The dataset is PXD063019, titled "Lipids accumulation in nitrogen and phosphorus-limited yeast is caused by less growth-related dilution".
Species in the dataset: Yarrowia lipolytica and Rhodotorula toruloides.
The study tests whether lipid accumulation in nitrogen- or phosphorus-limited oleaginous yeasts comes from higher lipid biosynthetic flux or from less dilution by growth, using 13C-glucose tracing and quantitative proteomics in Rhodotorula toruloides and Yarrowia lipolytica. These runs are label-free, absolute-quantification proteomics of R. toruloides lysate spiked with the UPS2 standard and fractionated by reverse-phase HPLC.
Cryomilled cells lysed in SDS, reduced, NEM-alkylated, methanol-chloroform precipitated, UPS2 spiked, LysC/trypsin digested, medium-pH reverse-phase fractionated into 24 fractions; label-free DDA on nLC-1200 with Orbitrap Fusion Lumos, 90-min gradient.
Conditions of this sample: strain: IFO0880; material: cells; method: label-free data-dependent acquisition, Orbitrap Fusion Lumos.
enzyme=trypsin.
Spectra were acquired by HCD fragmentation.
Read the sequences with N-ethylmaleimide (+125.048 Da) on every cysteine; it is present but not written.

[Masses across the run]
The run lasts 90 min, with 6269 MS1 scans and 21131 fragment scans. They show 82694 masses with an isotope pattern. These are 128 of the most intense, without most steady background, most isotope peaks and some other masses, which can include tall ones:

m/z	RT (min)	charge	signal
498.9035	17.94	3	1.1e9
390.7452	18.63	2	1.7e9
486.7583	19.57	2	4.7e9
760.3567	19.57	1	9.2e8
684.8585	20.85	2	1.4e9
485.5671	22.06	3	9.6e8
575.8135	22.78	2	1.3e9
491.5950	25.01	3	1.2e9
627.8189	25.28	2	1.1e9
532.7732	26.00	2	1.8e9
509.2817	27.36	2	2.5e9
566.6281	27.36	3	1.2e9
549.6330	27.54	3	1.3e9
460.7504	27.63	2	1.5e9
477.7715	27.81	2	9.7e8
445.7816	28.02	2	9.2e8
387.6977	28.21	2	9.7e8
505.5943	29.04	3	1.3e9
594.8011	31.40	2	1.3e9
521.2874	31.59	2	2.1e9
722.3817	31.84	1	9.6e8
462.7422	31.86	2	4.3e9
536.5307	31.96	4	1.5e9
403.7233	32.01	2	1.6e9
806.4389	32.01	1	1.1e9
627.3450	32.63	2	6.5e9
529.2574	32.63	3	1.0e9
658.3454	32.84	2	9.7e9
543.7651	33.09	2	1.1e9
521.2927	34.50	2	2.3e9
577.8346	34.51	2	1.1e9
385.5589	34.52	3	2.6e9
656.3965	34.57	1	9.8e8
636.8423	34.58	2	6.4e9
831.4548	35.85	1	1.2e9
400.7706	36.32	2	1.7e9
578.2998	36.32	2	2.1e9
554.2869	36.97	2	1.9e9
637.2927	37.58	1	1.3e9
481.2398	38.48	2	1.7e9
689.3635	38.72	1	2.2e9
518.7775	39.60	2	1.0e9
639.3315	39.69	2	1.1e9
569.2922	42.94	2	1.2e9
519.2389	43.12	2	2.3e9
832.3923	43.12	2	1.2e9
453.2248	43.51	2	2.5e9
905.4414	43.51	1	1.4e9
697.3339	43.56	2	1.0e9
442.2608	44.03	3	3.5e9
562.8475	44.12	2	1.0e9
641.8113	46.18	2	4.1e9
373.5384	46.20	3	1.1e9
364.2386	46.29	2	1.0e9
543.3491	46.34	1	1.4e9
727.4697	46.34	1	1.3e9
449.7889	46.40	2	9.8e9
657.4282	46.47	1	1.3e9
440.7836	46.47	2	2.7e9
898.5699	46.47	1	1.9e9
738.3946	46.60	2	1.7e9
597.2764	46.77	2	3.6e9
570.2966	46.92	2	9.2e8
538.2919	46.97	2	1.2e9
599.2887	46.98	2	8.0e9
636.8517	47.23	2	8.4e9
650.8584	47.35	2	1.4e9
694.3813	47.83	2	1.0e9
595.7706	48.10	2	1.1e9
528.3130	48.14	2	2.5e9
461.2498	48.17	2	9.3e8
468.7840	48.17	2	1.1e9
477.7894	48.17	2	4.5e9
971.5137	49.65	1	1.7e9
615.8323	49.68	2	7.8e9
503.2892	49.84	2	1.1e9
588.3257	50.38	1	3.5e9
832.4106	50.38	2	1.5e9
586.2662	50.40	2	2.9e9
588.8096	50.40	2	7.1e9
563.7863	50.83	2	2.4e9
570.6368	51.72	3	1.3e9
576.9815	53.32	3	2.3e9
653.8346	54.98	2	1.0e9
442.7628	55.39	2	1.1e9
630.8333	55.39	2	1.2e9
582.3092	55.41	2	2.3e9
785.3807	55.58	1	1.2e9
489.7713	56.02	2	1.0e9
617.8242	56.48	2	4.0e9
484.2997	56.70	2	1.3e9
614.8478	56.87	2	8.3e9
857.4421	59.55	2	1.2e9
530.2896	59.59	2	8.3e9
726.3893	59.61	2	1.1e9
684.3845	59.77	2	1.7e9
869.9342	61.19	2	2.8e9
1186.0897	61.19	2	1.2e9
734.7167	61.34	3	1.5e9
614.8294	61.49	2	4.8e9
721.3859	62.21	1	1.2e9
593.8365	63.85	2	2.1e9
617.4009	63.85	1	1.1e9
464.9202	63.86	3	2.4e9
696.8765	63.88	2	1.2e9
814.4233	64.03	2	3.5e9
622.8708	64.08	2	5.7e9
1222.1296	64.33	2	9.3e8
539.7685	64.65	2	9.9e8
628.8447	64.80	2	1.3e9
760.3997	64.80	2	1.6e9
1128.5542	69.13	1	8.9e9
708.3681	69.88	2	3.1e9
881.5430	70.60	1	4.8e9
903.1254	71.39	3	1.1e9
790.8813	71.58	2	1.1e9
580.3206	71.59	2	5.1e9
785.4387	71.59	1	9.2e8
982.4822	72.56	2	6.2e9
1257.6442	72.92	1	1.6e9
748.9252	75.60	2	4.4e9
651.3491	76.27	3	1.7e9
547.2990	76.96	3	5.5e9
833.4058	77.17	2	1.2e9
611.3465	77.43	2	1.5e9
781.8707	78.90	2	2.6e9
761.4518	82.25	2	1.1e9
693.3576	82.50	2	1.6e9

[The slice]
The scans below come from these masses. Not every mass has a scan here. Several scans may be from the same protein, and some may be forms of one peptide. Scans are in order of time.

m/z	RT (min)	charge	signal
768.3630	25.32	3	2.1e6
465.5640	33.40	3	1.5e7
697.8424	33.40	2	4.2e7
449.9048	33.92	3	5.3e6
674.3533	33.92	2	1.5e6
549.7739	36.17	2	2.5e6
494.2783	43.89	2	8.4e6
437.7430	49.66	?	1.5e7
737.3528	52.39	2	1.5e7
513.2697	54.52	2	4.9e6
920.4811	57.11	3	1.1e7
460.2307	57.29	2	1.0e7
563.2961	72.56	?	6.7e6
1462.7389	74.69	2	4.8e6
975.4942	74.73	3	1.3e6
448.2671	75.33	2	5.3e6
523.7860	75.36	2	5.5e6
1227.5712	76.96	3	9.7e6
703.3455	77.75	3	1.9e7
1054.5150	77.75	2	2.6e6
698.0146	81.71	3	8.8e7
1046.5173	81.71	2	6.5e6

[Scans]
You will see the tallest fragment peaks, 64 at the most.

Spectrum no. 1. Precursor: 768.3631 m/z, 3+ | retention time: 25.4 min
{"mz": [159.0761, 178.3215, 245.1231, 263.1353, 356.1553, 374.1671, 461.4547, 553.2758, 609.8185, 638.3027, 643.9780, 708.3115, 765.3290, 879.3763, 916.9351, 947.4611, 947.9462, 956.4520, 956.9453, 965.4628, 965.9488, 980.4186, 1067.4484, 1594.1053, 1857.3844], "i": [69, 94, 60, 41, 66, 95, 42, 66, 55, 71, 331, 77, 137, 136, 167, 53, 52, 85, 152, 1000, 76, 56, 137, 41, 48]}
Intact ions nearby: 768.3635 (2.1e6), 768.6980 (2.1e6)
Assignments: y8 (708.31); y9 (765.33); y10 (879.38); y11 (980.42); y12 (1067.45); y19^2+ (916.94); y20^2+ (965.46); b2 (159.08); b4 (374.17); y2-NH3 (245.12); y20-H2O^2+ (956.45); y20-NH3^2+ (956.95); b4-H2O (356.16); b11-H2O^2+ (553.28); b12-H2O^2+ (609.82)
What it could be:
1. TGSQPPSRQPSISTNGGGGGSMSR	90%
From: non-specific serine/threonine protein kinase (FGENESH: predicted gene_9.472, A0A0K3CLD7)

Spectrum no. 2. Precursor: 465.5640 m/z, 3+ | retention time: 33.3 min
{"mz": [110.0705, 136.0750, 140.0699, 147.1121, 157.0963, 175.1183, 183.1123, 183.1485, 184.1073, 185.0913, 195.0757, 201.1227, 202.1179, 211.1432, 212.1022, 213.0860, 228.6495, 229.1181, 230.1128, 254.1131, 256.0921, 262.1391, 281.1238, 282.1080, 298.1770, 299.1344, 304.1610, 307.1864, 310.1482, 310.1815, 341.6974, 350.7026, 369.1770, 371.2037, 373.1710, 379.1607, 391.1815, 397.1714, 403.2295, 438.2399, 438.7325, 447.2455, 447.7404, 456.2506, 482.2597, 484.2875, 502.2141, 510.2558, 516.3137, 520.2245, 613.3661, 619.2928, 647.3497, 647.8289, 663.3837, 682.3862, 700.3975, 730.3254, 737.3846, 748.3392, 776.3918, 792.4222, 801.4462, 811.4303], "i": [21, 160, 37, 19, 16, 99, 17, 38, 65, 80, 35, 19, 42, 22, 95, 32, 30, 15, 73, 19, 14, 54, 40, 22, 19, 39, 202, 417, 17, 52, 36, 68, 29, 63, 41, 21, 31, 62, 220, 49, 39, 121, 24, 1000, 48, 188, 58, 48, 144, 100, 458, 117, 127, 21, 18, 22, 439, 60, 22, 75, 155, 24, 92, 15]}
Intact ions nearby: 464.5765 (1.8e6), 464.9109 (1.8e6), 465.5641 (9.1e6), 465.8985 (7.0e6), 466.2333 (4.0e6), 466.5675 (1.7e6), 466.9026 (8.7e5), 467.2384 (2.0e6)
Assignments: y1 (147.11); y2 (262.14); y3 (391.18); y4 (520.22); y5 (619.29); y5^2+ (310.15); y6 (748.34); b3 (371.20); b4 (484.29); b5 (647.35); b6 (776.39); y3-H2O (373.17); y4-H2O (502.21); y6-H2O (730.33); immonium Y (136.08)
What it could be:
1. VRDIYEVEEDK	99%
From: Phosphoribosylaminoimidazole-succinocarboxamide synthase (FGENESH: predicted gene_1.763, A0A0K3C8G2)

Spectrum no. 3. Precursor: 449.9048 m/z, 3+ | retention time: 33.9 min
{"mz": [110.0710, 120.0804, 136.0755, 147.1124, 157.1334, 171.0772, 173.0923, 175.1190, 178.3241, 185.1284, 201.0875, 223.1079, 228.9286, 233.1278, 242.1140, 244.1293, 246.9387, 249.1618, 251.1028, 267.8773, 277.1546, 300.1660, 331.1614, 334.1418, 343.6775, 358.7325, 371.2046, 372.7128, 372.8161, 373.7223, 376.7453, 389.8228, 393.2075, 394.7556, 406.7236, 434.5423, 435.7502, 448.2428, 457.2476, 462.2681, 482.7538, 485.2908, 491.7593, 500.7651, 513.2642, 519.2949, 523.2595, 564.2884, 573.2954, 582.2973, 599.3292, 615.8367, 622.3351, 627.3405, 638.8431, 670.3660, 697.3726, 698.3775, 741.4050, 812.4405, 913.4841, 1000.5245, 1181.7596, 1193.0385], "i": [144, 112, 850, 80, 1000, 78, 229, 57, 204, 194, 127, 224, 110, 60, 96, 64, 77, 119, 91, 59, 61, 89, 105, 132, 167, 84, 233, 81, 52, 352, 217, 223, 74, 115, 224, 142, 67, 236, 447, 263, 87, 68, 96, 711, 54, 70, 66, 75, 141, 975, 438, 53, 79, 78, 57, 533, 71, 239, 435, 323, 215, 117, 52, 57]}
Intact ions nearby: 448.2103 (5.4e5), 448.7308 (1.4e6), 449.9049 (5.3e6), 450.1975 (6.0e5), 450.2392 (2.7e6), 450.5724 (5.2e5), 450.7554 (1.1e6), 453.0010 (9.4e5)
Assignments: y1 (175.12); y4 (462.27); y5 (599.33); y5^2+ (300.17); y6 (670.37); y7 (741.41); y7^2+ (371.20); y8 (812.44); y8^2+ (406.72); y9 (913.48); y9^2+ (457.25); y10 (1000.52); y10^2+ (500.77); y11^2+ (582.30); y12^2+ (638.84); b2 (185.13); y9-H2O^2+ (448.24); y10-H2O^2+ (491.76); y11-H2O^2+ (573.30); a2 (157.13); int TA (173.09); int YS-CO (223.11); int TAA (244.13); int LY-CO (249.16); int YS (251.10); int LY (277.15); int STAA (331.16); immonium H (110.07); immonium Y (136.08)
What it could be:
1. ALYSTAAAHSLSR	99%
From: Phosphoribosylaminoimidazole-succinocarboxamide synthase (FGENESH: predicted gene_1.763, A0A0K3C8G2)

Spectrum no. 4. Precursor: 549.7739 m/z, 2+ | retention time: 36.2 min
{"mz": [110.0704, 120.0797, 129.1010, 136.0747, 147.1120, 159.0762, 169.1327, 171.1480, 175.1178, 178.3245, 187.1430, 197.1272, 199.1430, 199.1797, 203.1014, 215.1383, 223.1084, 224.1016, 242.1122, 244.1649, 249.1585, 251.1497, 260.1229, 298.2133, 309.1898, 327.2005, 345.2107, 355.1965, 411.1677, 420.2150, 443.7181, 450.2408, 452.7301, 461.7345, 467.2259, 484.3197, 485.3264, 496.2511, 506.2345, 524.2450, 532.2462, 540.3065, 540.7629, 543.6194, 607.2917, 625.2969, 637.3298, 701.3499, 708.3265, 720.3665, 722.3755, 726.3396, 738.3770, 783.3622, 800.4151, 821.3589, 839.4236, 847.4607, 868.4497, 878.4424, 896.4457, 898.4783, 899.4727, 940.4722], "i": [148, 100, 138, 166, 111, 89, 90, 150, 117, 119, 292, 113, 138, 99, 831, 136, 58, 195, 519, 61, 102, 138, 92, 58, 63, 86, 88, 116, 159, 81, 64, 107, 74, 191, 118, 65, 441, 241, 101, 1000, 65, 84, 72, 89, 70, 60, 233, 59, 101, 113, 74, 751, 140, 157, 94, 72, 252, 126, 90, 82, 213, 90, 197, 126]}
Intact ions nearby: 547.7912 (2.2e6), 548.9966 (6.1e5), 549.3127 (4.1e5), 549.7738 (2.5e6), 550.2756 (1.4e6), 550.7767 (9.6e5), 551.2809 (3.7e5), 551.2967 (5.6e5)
Assignments: no assignments
What it could be: not identified

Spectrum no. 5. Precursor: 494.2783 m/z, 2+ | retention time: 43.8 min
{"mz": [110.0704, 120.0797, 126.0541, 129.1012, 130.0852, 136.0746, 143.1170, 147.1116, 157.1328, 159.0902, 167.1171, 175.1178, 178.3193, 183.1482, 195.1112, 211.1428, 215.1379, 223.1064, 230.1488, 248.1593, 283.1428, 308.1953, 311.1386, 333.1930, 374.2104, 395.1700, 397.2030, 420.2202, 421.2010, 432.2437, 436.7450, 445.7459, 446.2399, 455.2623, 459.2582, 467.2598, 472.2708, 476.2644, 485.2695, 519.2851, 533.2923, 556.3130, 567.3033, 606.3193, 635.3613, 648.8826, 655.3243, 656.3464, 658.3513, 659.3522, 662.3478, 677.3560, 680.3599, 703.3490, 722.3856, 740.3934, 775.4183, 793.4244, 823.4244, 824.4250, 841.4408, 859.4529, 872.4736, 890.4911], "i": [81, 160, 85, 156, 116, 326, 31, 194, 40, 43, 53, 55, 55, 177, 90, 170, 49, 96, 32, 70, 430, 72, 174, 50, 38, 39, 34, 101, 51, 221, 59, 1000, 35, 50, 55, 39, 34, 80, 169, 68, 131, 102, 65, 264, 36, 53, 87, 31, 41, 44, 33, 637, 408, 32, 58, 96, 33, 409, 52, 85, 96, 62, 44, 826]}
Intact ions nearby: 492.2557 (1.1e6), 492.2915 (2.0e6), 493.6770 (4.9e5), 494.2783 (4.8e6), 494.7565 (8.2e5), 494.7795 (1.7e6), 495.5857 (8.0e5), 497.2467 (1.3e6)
Assignments: y1 (147.11); y2 (248.16); y4 (432.24); y5 (533.29); y6 (680.36); y8 (890.49); y8^2+ (445.75); b2 (195.11); b3 (308.20); b4 (455.26); b5 (556.31); b7 (740.39); b8 (841.44); y1-H2O (129.10); y1-NH3 (130.09); y2-H2O (230.15); y6-H2O (662.35); y7-H2O (775.42); y8-H2O (872.47); y8-H2O^2+ (436.75); b6-H2O (635.36); b7-H2O (722.39); b8-H2O (823.42); a2 (167.12); parent-H2O^2+ (485.27); int PL-CO (183.15); int PL (211.14); int PLFT (459.26); immonium F (120.08)
What it could be:
1. PPLFTPSTK	99%
From: Phosphoribosylaminoimidazole-succinocarboxamide synthase (FGENESH: predicted gene_1.763, A0A0K3C8G2)

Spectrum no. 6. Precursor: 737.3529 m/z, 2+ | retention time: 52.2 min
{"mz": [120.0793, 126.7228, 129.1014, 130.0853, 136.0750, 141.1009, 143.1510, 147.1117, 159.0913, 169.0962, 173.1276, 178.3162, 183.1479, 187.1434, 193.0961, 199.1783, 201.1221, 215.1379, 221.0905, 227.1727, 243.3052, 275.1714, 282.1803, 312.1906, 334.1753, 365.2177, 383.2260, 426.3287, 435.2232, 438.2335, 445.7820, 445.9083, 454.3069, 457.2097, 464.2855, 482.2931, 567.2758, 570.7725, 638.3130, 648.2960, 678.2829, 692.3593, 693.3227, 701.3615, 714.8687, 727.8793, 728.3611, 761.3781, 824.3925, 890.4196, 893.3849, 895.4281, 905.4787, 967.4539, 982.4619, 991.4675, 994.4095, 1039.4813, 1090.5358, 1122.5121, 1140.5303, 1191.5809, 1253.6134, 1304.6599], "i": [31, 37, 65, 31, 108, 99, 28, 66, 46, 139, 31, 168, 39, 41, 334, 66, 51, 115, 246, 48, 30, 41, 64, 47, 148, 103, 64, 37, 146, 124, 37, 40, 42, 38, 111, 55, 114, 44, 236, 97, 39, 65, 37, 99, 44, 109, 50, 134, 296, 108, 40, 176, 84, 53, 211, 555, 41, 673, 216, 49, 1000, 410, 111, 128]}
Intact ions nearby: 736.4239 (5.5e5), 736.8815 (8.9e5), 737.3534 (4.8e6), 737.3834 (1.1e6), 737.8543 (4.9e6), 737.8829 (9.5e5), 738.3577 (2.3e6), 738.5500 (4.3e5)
Assignments: y1 (147.11); y2 (275.17); y3 (438.23); y4 (567.28); y5 (638.31); y6 (824.39); y7 (895.43); y8 (982.46); y9 (1039.48); y10 (1140.53); y10^2+ (570.77); y11 (1253.61); b2 (221.09); b3 (334.18); b4 (435.22); y1-H2O (129.10); y1-NH3 (130.09); y10-H2O (1122.51); a2 (193.10); int IT-CO (187.14); int IT (215.14); immonium Y (136.08); immonium W (159.09)
What it could be:
1. GYITGSAWAEYQK	99%
From: Phosphoribosylaminoimidazole-succinocarboxamide synthase (FGENESH: predicted gene_1.763, A0A0K3C8G2)
Probable second peptide in the scan: APITVTELEESQR (2+), giving b2 (169.10); b3 (282.18); b4 (383.23); b5 (482.29); y5 (648.30); y6 (761.38); y7 (890.42); y8 (991.47); y9 (1090.54); y10 (1191.58); y11 (1304.66)

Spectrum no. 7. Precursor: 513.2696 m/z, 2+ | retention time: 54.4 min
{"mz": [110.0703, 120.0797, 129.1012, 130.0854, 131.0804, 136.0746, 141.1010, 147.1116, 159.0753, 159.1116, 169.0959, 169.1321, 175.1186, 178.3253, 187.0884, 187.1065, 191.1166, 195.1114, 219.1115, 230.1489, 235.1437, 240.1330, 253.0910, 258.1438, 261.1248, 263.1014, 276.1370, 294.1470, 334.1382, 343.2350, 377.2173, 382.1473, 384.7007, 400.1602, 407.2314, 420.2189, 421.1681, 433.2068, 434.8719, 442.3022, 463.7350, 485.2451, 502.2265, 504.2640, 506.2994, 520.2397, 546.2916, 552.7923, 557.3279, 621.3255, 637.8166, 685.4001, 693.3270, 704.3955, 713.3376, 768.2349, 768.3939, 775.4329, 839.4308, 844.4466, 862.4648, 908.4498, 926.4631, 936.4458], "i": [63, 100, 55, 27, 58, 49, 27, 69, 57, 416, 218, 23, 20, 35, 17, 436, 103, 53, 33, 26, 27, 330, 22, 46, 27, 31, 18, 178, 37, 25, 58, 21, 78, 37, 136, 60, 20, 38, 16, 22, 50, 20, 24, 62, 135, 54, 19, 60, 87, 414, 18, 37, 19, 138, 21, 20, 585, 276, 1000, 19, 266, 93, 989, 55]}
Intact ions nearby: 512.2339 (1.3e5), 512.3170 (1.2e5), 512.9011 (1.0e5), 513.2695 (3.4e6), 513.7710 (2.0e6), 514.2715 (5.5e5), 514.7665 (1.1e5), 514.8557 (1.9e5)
Assignments: y1 (147.11); y2 (294.15); y3 (407.23); y4 (506.30); y5 (621.33); y6 (768.39); y6^2+ (384.70); y7 (839.43); y7^2+ (420.22); y8 (926.46); y8^2+ (463.74); b2 (187.11); b3 (258.14); b5 (520.24); y1-H2O (129.10); y1-NH3 (130.09); y2-H2O (276.14); y3-CH4SO (343.24); y4-CH4SO (442.30); y5-CH4SO (557.33); y6-CH4SO (704.40); y7-CH4SO (775.43); y8-CH4SO (862.46); y8-H2O (908.45); b2-H2O (169.10); b3-H2O (240.13); b5-H2O (502.23); a2 (159.11); a3 (230.15); parent-H2O^2+ (504.26); int SA-CO (131.08); int SA (159.08); int AF-CO (191.12); int AF (219.11); int IM(ox) (261.12); int FD (263.10); int AFD (334.14); int SAFD (421.17); int AFDV (433.21); immonium F (120.08)
What it could be:
1. VSAFDVIM(ox)K	99%
From: Phosphoribosylaminoimidazole-succinocarboxamide synthase (FGENESH: predicted gene_1.763, A0A0K3C8G2)

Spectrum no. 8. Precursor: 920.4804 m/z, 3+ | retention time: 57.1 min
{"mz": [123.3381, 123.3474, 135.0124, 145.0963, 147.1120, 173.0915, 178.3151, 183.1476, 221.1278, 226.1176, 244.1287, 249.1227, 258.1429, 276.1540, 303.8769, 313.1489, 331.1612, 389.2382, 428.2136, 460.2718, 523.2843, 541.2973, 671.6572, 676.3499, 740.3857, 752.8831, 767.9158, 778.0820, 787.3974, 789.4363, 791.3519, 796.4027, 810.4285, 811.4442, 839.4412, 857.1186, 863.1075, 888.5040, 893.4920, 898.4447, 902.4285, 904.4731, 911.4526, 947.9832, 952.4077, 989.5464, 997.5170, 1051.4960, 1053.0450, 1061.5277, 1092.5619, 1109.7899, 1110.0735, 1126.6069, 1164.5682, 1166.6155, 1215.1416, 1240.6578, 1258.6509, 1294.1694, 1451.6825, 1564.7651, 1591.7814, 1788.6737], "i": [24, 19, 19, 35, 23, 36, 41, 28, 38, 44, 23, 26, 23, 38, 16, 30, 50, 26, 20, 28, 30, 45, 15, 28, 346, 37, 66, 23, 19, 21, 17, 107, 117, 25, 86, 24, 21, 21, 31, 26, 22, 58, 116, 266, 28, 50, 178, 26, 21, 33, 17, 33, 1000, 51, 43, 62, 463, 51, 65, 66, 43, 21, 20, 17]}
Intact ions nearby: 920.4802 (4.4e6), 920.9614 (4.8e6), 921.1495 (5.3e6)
Assignments: y15^2+ (767.92); y18^2+ (904.47); y19^2+ (947.98); y20^2+ (997.52); y22^2+ (1110.07); y23^2+ (1166.62); y24^2+ (1215.14); y25^2+ (1258.65); y25^3+ (839.44); y26^2+ (1294.17); b2 (173.09); b3 (244.13); b4 (331.16); b5 (428.21); b6 (541.30); b3-H2O (226.12); b4-H2O (313.15); b6-H2O (523.28); a2 (145.10)
What it could be:
1. TAASPLPQVSEGSPSSTLRPPATPTPGR	90%
From: non-specific serine/threonine protein kinase (FGENESH: predicted gene_9.472, A0A0K3CLD7)

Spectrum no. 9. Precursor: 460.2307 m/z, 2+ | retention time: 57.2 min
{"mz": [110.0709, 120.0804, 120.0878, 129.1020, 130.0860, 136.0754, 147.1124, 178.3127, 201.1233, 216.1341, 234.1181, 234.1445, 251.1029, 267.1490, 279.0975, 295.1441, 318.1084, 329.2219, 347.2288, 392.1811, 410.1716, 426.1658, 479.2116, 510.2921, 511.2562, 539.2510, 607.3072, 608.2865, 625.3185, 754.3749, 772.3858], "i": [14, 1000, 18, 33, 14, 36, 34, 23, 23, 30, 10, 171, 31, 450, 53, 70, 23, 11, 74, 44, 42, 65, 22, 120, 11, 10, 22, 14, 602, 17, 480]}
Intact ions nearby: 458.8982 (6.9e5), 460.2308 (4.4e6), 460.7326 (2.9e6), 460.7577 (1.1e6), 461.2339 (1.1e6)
Assignments: y1 (147.11); y2 (234.14); y3 (347.23); y4 (510.29); y5 (625.32); y6 (772.39); b2 (295.14); b3 (410.17); y1-H2O (129.10); y1-NH3 (130.09); y2-H2O (216.13); y3-H2O (329.22); y5-H2O (607.31); y5-NH3 (608.29); y6-H2O (754.37); a2 (267.15); int LS (201.12); int DY-CO (251.10); int DY (279.10); int DYL (392.18); int FDY (426.17); int DYLS (479.21); int FDYL (539.25); immonium F (120.08); immonium Y (136.08)
What it could be:
1. FFDYLSK	99%
From: Phosphoribosylaminoimidazole-succinocarboxamide synthase (FGENESH: predicted gene_1.763, A0A0K3C8G2)

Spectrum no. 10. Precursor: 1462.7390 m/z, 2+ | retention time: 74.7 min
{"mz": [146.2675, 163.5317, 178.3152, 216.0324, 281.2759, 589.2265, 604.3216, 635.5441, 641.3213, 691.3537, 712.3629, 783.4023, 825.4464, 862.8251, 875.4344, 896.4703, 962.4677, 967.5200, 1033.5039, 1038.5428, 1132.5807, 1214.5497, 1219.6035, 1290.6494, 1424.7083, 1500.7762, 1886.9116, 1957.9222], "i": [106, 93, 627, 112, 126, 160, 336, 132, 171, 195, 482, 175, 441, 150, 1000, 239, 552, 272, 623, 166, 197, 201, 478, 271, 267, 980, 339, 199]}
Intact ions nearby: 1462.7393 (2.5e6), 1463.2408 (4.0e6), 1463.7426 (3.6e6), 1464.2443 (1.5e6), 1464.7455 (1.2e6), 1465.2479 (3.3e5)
Assignments: y6 (604.32); y7 (691.35); y9 (875.43); y10 (962.47); y11 (1033.50); y12 (1132.58); y13 (1219.60); y14 (1290.65); y16 (1500.78); y20 (1886.91); y21 (1957.92); b6 (641.32); b7 (712.36); b8 (825.45); b9 (896.47); b10 (967.52); b11 (1038.54); b15 (1424.71)
What it could be:
1. LAEQQAAIAAAGDDVPLASVASPSSPGGFAR	99%
From: non-specific serine/threonine protein kinase (FGENESH: predicted gene_9.472, A0A0K3CLD7)

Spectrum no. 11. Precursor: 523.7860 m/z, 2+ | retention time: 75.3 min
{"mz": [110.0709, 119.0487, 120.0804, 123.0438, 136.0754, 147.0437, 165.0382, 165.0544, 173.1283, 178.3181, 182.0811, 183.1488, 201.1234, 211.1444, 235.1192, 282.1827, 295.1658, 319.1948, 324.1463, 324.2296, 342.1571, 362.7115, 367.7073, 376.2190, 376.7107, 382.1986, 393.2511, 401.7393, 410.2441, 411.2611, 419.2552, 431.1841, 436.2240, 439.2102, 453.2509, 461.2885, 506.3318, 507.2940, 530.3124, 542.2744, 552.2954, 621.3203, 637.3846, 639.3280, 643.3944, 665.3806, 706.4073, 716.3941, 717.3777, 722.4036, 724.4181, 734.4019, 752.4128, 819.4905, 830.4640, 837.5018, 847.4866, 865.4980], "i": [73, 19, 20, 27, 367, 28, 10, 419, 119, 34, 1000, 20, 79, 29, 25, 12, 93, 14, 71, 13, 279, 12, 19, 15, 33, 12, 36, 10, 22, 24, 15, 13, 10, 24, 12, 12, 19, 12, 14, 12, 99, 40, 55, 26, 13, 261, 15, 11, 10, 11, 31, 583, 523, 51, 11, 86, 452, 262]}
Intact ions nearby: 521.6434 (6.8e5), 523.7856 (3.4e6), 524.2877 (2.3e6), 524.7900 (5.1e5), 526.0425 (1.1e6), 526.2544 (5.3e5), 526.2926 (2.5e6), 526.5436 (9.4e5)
Assignments: y1 (182.08); y2 (295.17); y3 (382.20); b3 (342.16); b4 (439.21); b5 (552.30); b6 (665.38); b7 (752.41); b7^2+ (376.71); b8 (865.50); b3-H2O (324.15); b7-H2O (734.40); b7-H2O^2+ (367.71); b8-H2O (847.49); a6 (637.38); a7 (724.42); a8 (837.50); int IS-CO (173.13); int PL-CO (183.15); int IS (201.12); int PL (211.14); int HP (235.12); int PLI (324.23); int PLIS (411.26); int HPLI (461.29); immonium H (110.07); immonium F (120.08); immonium Y (136.08)
What it could be:
1. GFHPLISIY	99%
From: non-specific serine/threonine protein kinase (FGENESH: predicted gene_9.472, A0A0K3CLD7)

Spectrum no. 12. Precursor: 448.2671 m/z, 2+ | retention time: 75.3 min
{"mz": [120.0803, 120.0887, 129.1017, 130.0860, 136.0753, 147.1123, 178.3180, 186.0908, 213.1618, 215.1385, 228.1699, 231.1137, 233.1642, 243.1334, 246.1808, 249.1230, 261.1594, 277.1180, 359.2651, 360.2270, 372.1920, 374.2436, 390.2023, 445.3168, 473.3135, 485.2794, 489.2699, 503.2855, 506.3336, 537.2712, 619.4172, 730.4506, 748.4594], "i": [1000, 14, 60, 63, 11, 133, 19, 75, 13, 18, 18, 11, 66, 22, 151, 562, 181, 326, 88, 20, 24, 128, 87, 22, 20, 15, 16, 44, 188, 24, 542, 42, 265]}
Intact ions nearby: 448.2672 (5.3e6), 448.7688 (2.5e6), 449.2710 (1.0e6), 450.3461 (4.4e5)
Assignments: y1 (147.11); y2 (246.18); y3 (359.27); y4 (506.33); y5 (619.42); y6 (748.46); b2 (277.12); b3 (390.20); b4 (537.27); y1-H2O (129.10); y1-NH3 (130.09); y2-H2O (228.17); y6-H2O (730.45); b3-H2O (372.19); a2 (249.12); int EI-CO (215.14); int IF-CO (233.16); int EI (243.13); int IF (261.16); int FLV (360.23); int IFL (374.24); int IFLV (473.31); int EIFL (503.29); immonium F (120.08)
What it could be:
1. FEIFLVK	99%
From: non-specific serine/threonine protein kinase (FGENESH: predicted gene_9.472, A0A0K3CLD7)

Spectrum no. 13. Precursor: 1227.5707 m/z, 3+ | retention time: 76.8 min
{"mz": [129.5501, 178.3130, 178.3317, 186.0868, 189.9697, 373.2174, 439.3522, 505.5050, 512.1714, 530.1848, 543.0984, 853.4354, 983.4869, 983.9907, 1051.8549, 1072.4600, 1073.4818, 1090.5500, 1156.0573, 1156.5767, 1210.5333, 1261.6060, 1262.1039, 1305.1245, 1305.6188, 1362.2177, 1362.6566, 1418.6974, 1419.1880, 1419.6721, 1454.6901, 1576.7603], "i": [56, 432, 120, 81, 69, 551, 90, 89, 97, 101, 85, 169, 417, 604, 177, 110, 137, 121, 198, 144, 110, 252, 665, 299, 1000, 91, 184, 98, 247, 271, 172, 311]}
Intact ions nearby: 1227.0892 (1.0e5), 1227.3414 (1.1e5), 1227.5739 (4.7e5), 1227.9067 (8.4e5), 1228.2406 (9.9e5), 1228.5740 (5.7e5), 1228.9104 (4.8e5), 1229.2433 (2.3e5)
Assignments: y3 (373.22); y16^2+ (853.44); y18^2+ (983.49); y23^2+ (1261.61); y24^2+ (1305.12); y26^2+ (1418.70); b2 (186.09); b5 (530.18); b10 (1072.46); b5-H2O (512.17); y18^2+ isotope (983.99); y23^2+ isotope (1262.10); y26^2+ isotope (1419.19)
What it could be:
1. NADNDPFANISPDMNVPYPTNGAAPRPDQLDPTR	60%
2. something else	40%
From: non-specific serine/threonine protein kinase (FGENESH: predicted gene_9.472, A0A0K3CLD7), if the peptide is right

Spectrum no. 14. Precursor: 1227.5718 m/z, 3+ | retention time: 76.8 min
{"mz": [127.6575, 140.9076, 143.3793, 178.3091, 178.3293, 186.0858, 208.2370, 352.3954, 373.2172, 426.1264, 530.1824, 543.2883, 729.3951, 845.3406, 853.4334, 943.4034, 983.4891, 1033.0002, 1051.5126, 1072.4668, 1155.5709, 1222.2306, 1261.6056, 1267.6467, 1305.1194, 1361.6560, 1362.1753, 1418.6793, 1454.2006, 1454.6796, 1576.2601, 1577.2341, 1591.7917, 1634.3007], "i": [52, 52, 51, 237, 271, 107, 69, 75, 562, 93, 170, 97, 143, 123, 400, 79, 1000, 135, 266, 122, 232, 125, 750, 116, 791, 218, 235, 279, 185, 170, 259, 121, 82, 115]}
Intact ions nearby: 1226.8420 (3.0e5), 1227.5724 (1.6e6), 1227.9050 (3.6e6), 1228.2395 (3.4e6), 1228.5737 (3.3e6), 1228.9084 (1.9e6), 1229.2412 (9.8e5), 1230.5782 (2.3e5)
Assignments: y3 (373.22); y16^2+ (853.43); y18^2+ (983.49); y21^2+ (1155.57); y23^2+ (1261.61); y24^2+ (1305.12); y25^2+ (1361.66); y26^2+ (1418.68); y27^2+ (1454.20); y29^2+ (1576.26); b2 (186.09); b5 (530.18); b8 (845.34); b10 (1072.47); int PFANI (543.29)
What it could be:
1. NADNDPFANISPDMNVPYPTNGAAPRPDQLDPTR	90%
From: non-specific serine/threonine protein kinase (FGENESH: predicted gene_9.472, A0A0K3CLD7)

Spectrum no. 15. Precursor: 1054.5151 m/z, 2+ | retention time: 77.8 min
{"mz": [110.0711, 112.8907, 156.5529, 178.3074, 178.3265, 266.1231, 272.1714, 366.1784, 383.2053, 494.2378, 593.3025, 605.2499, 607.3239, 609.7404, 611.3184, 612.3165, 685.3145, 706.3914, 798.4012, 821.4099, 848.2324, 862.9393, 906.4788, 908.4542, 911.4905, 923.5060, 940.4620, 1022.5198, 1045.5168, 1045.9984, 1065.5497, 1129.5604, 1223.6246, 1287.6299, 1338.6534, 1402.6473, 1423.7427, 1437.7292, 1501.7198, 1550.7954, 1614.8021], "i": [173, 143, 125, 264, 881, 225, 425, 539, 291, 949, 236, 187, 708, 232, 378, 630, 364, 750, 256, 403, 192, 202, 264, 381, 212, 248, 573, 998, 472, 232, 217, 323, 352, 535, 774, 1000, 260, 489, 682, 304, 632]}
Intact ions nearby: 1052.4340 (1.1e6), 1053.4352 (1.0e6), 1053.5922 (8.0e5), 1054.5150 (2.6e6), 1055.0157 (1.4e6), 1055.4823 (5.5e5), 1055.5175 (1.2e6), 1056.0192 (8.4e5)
Assignments: y2 (272.17); y5 (685.31); y6 (798.40); y7 (911.49); y9 (1129.56); y11 (1287.63); y12 (1402.65); y13 (1501.72); y14 (1614.80); y16^2+ (940.46); b3 (366.18); b4 (494.24); b5 (607.32); b6 (706.39); b7 (821.41); b8 (908.45); b13 (1423.74); y9-CH4SO (1065.55); y11-CH4SO (1223.62); y12-CH4SO (1338.65); y13-CH4SO (1437.73); y15-H2O^2+ (862.94); parent-CH4SO^2+ (1022.52); parent-H2O^2+ (1045.52); parent-NH3^2+ (1046.00); immonium H (110.07)
What it could be:
1. LDHQLVDSAAM(ox)LICANPR	99%
From: 3-isopropylmalate dehydrogenase (FGENESH: predicted gene_5.120, A0A0K3CAD4)

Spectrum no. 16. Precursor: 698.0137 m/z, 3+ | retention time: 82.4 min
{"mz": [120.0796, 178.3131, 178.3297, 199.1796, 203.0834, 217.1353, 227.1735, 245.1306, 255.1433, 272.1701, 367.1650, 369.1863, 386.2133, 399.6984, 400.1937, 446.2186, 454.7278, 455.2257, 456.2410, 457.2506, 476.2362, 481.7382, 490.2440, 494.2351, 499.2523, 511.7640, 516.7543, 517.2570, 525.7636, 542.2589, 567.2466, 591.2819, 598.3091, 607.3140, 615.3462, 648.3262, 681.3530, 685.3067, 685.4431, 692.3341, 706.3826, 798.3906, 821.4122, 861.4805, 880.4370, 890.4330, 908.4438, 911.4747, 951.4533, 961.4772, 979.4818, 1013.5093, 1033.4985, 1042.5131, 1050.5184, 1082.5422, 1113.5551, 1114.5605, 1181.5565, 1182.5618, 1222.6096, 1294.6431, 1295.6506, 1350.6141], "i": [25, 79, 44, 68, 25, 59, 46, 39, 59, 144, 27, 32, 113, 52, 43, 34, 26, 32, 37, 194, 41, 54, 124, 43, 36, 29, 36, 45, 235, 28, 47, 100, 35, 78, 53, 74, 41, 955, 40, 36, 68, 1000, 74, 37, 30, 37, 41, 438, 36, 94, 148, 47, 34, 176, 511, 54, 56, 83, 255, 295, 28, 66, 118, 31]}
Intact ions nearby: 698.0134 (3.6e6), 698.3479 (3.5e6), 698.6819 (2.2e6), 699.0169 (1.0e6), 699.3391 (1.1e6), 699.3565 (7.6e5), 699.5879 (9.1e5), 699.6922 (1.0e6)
Relative to scan 15, the neutral mass is about 16.00 Da lighter. The peaks in common include that scan's b5, b6, b7, b8, y2, y5, y6 and y7. Moved by the same mass: scan 15's y9 to 1113.56.
Assignments: y2 (272.17); y3 (386.21); y4 (457.25); y5 (685.31); y6 (798.39); y6^2+ (399.70); y7 (911.47); y7^2+ (456.24); y8 (1042.51); y9 (1113.56); b4 (494.24); b5 (607.31); b6 (706.38); b7 (821.41); b8 (908.44); b8^2+ (454.73); b9 (979.48); b9^2+ (490.24); b10 (1050.52); b10^2+ (525.76); b11 (1181.56); b11^2+ (591.28); b12 (1294.64); y2-NH3 (255.14); y3-NH3 (369.19); b8-H2O (890.43); b9-H2O (961.48); b10-NH3 (1033.50); b10-H2O^2+ (516.75); parent-NH3^3+ (692.33); int LI-CO (199.18); int AM (203.08); int ML-CO (217.14); int LI (227.17); int ML (245.13); b10-H2O^2+ isotope (517.26); b11 isotope (1182.56)
What it could be:
1. LDHQLVDSAAMLICANPR	99%
From: 3-isopropylmalate dehydrogenase (FGENESH: predicted gene_5.120, A0A0K3CAD4)

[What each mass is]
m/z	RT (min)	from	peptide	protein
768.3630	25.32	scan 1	TGSQPPSRQPSISTNGGGGGSMSR	non-specific serine/threonine protein kinase (A0A0K3CLD7)
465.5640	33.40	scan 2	VRDIYEVEEDK	Phosphoribosylaminoimidazole-succinocarboxamide synthase (A0A0K3C8G2)
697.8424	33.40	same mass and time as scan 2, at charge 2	VRDIYEVEEDK	Phosphoribosylaminoimidazole-succinocarboxamide synthase (A0A0K3C8G2)
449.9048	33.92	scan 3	ALYSTAAAHSLSR	Phosphoribosylaminoimidazole-succinocarboxamide synthase (A0A0K3C8G2)
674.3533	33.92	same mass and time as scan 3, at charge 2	ALYSTAAAHSLSR	Phosphoribosylaminoimidazole-succinocarboxamide synthase (A0A0K3C8G2)
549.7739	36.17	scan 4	unlabelled	-
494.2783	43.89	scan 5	PPLFTPSTK	Phosphoribosylaminoimidazole-succinocarboxamide synthase (A0A0K3C8G2)
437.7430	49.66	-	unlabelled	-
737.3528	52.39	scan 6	GYITGSAWAEYQK	Phosphoribosylaminoimidazole-succinocarboxamide synthase (A0A0K3C8G2)
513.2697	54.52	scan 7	VSAFDVIM(ox)K	Phosphoribosylaminoimidazole-succinocarboxamide synthase (A0A0K3C8G2)
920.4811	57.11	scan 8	TAASPLPQVSEGSPSSTLRPPATPTPGR	non-specific serine/threonine protein kinase (A0A0K3CLD7)
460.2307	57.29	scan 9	FFDYLSK	Phosphoribosylaminoimidazole-succinocarboxamide synthase (A0A0K3C8G2)
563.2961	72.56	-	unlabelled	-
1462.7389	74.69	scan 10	LAEQQAAIAAAGDDVPLASVASPSSPGGFAR	non-specific serine/threonine protein kinase (A0A0K3CLD7)
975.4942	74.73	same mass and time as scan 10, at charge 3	LAEQQAAIAAAGDDVPLASVASPSSPGGFAR	non-specific serine/threonine protein kinase (A0A0K3CLD7)
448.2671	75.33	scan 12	FEIFLVK	non-specific serine/threonine protein kinase (A0A0K3CLD7)
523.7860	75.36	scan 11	GFHPLISIY	non-specific serine/threonine protein kinase (A0A0K3CLD7)
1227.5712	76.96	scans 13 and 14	NADNDPFANISPDMNVPYPTNGAAPRPDQLDPTR	non-specific serine/threonine protein kinase (A0A0K3CLD7)
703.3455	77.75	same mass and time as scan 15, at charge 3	LDHQLVDSAAM(ox)LICANPR	3-isopropylmalate dehydrogenase (A0A0K3CAD4)
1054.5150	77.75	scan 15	LDHQLVDSAAM(ox)LICANPR	3-isopropylmalate dehydrogenase (A0A0K3CAD4)
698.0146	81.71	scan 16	LDHQLVDSAAMLICANPR	3-isopropylmalate dehydrogenase (A0A0K3CAD4)
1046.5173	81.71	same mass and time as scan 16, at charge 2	LDHQLVDSAAMLICANPR	3-isopropylmalate dehydrogenase (A0A0K3CAD4)

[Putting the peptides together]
- Scans 1, 8, 10, 11, 12 and 14: 6 peptides of non-specific serine/threonine protein kinase (FGENESH: predicted gene_9.472, A0A0K3CLD7). These scans cover residues 487-510, 971-1013, 1169-1199, 1234-1261 and 1586-1592 of its 1627 residues. Scan 13 may belong here too.
- Scans 2, 3, 5, 6, 7 and 9: 6 peptides of Phosphoribosylaminoimidazole-succinocarboxamide synthase (FGENESH: predicted gene_1.763, A0A0K3C8G2). These scans cover residues 20-30, 41-49, 66-72, 123-135, 156-164 and 198-210 of its 320 residues.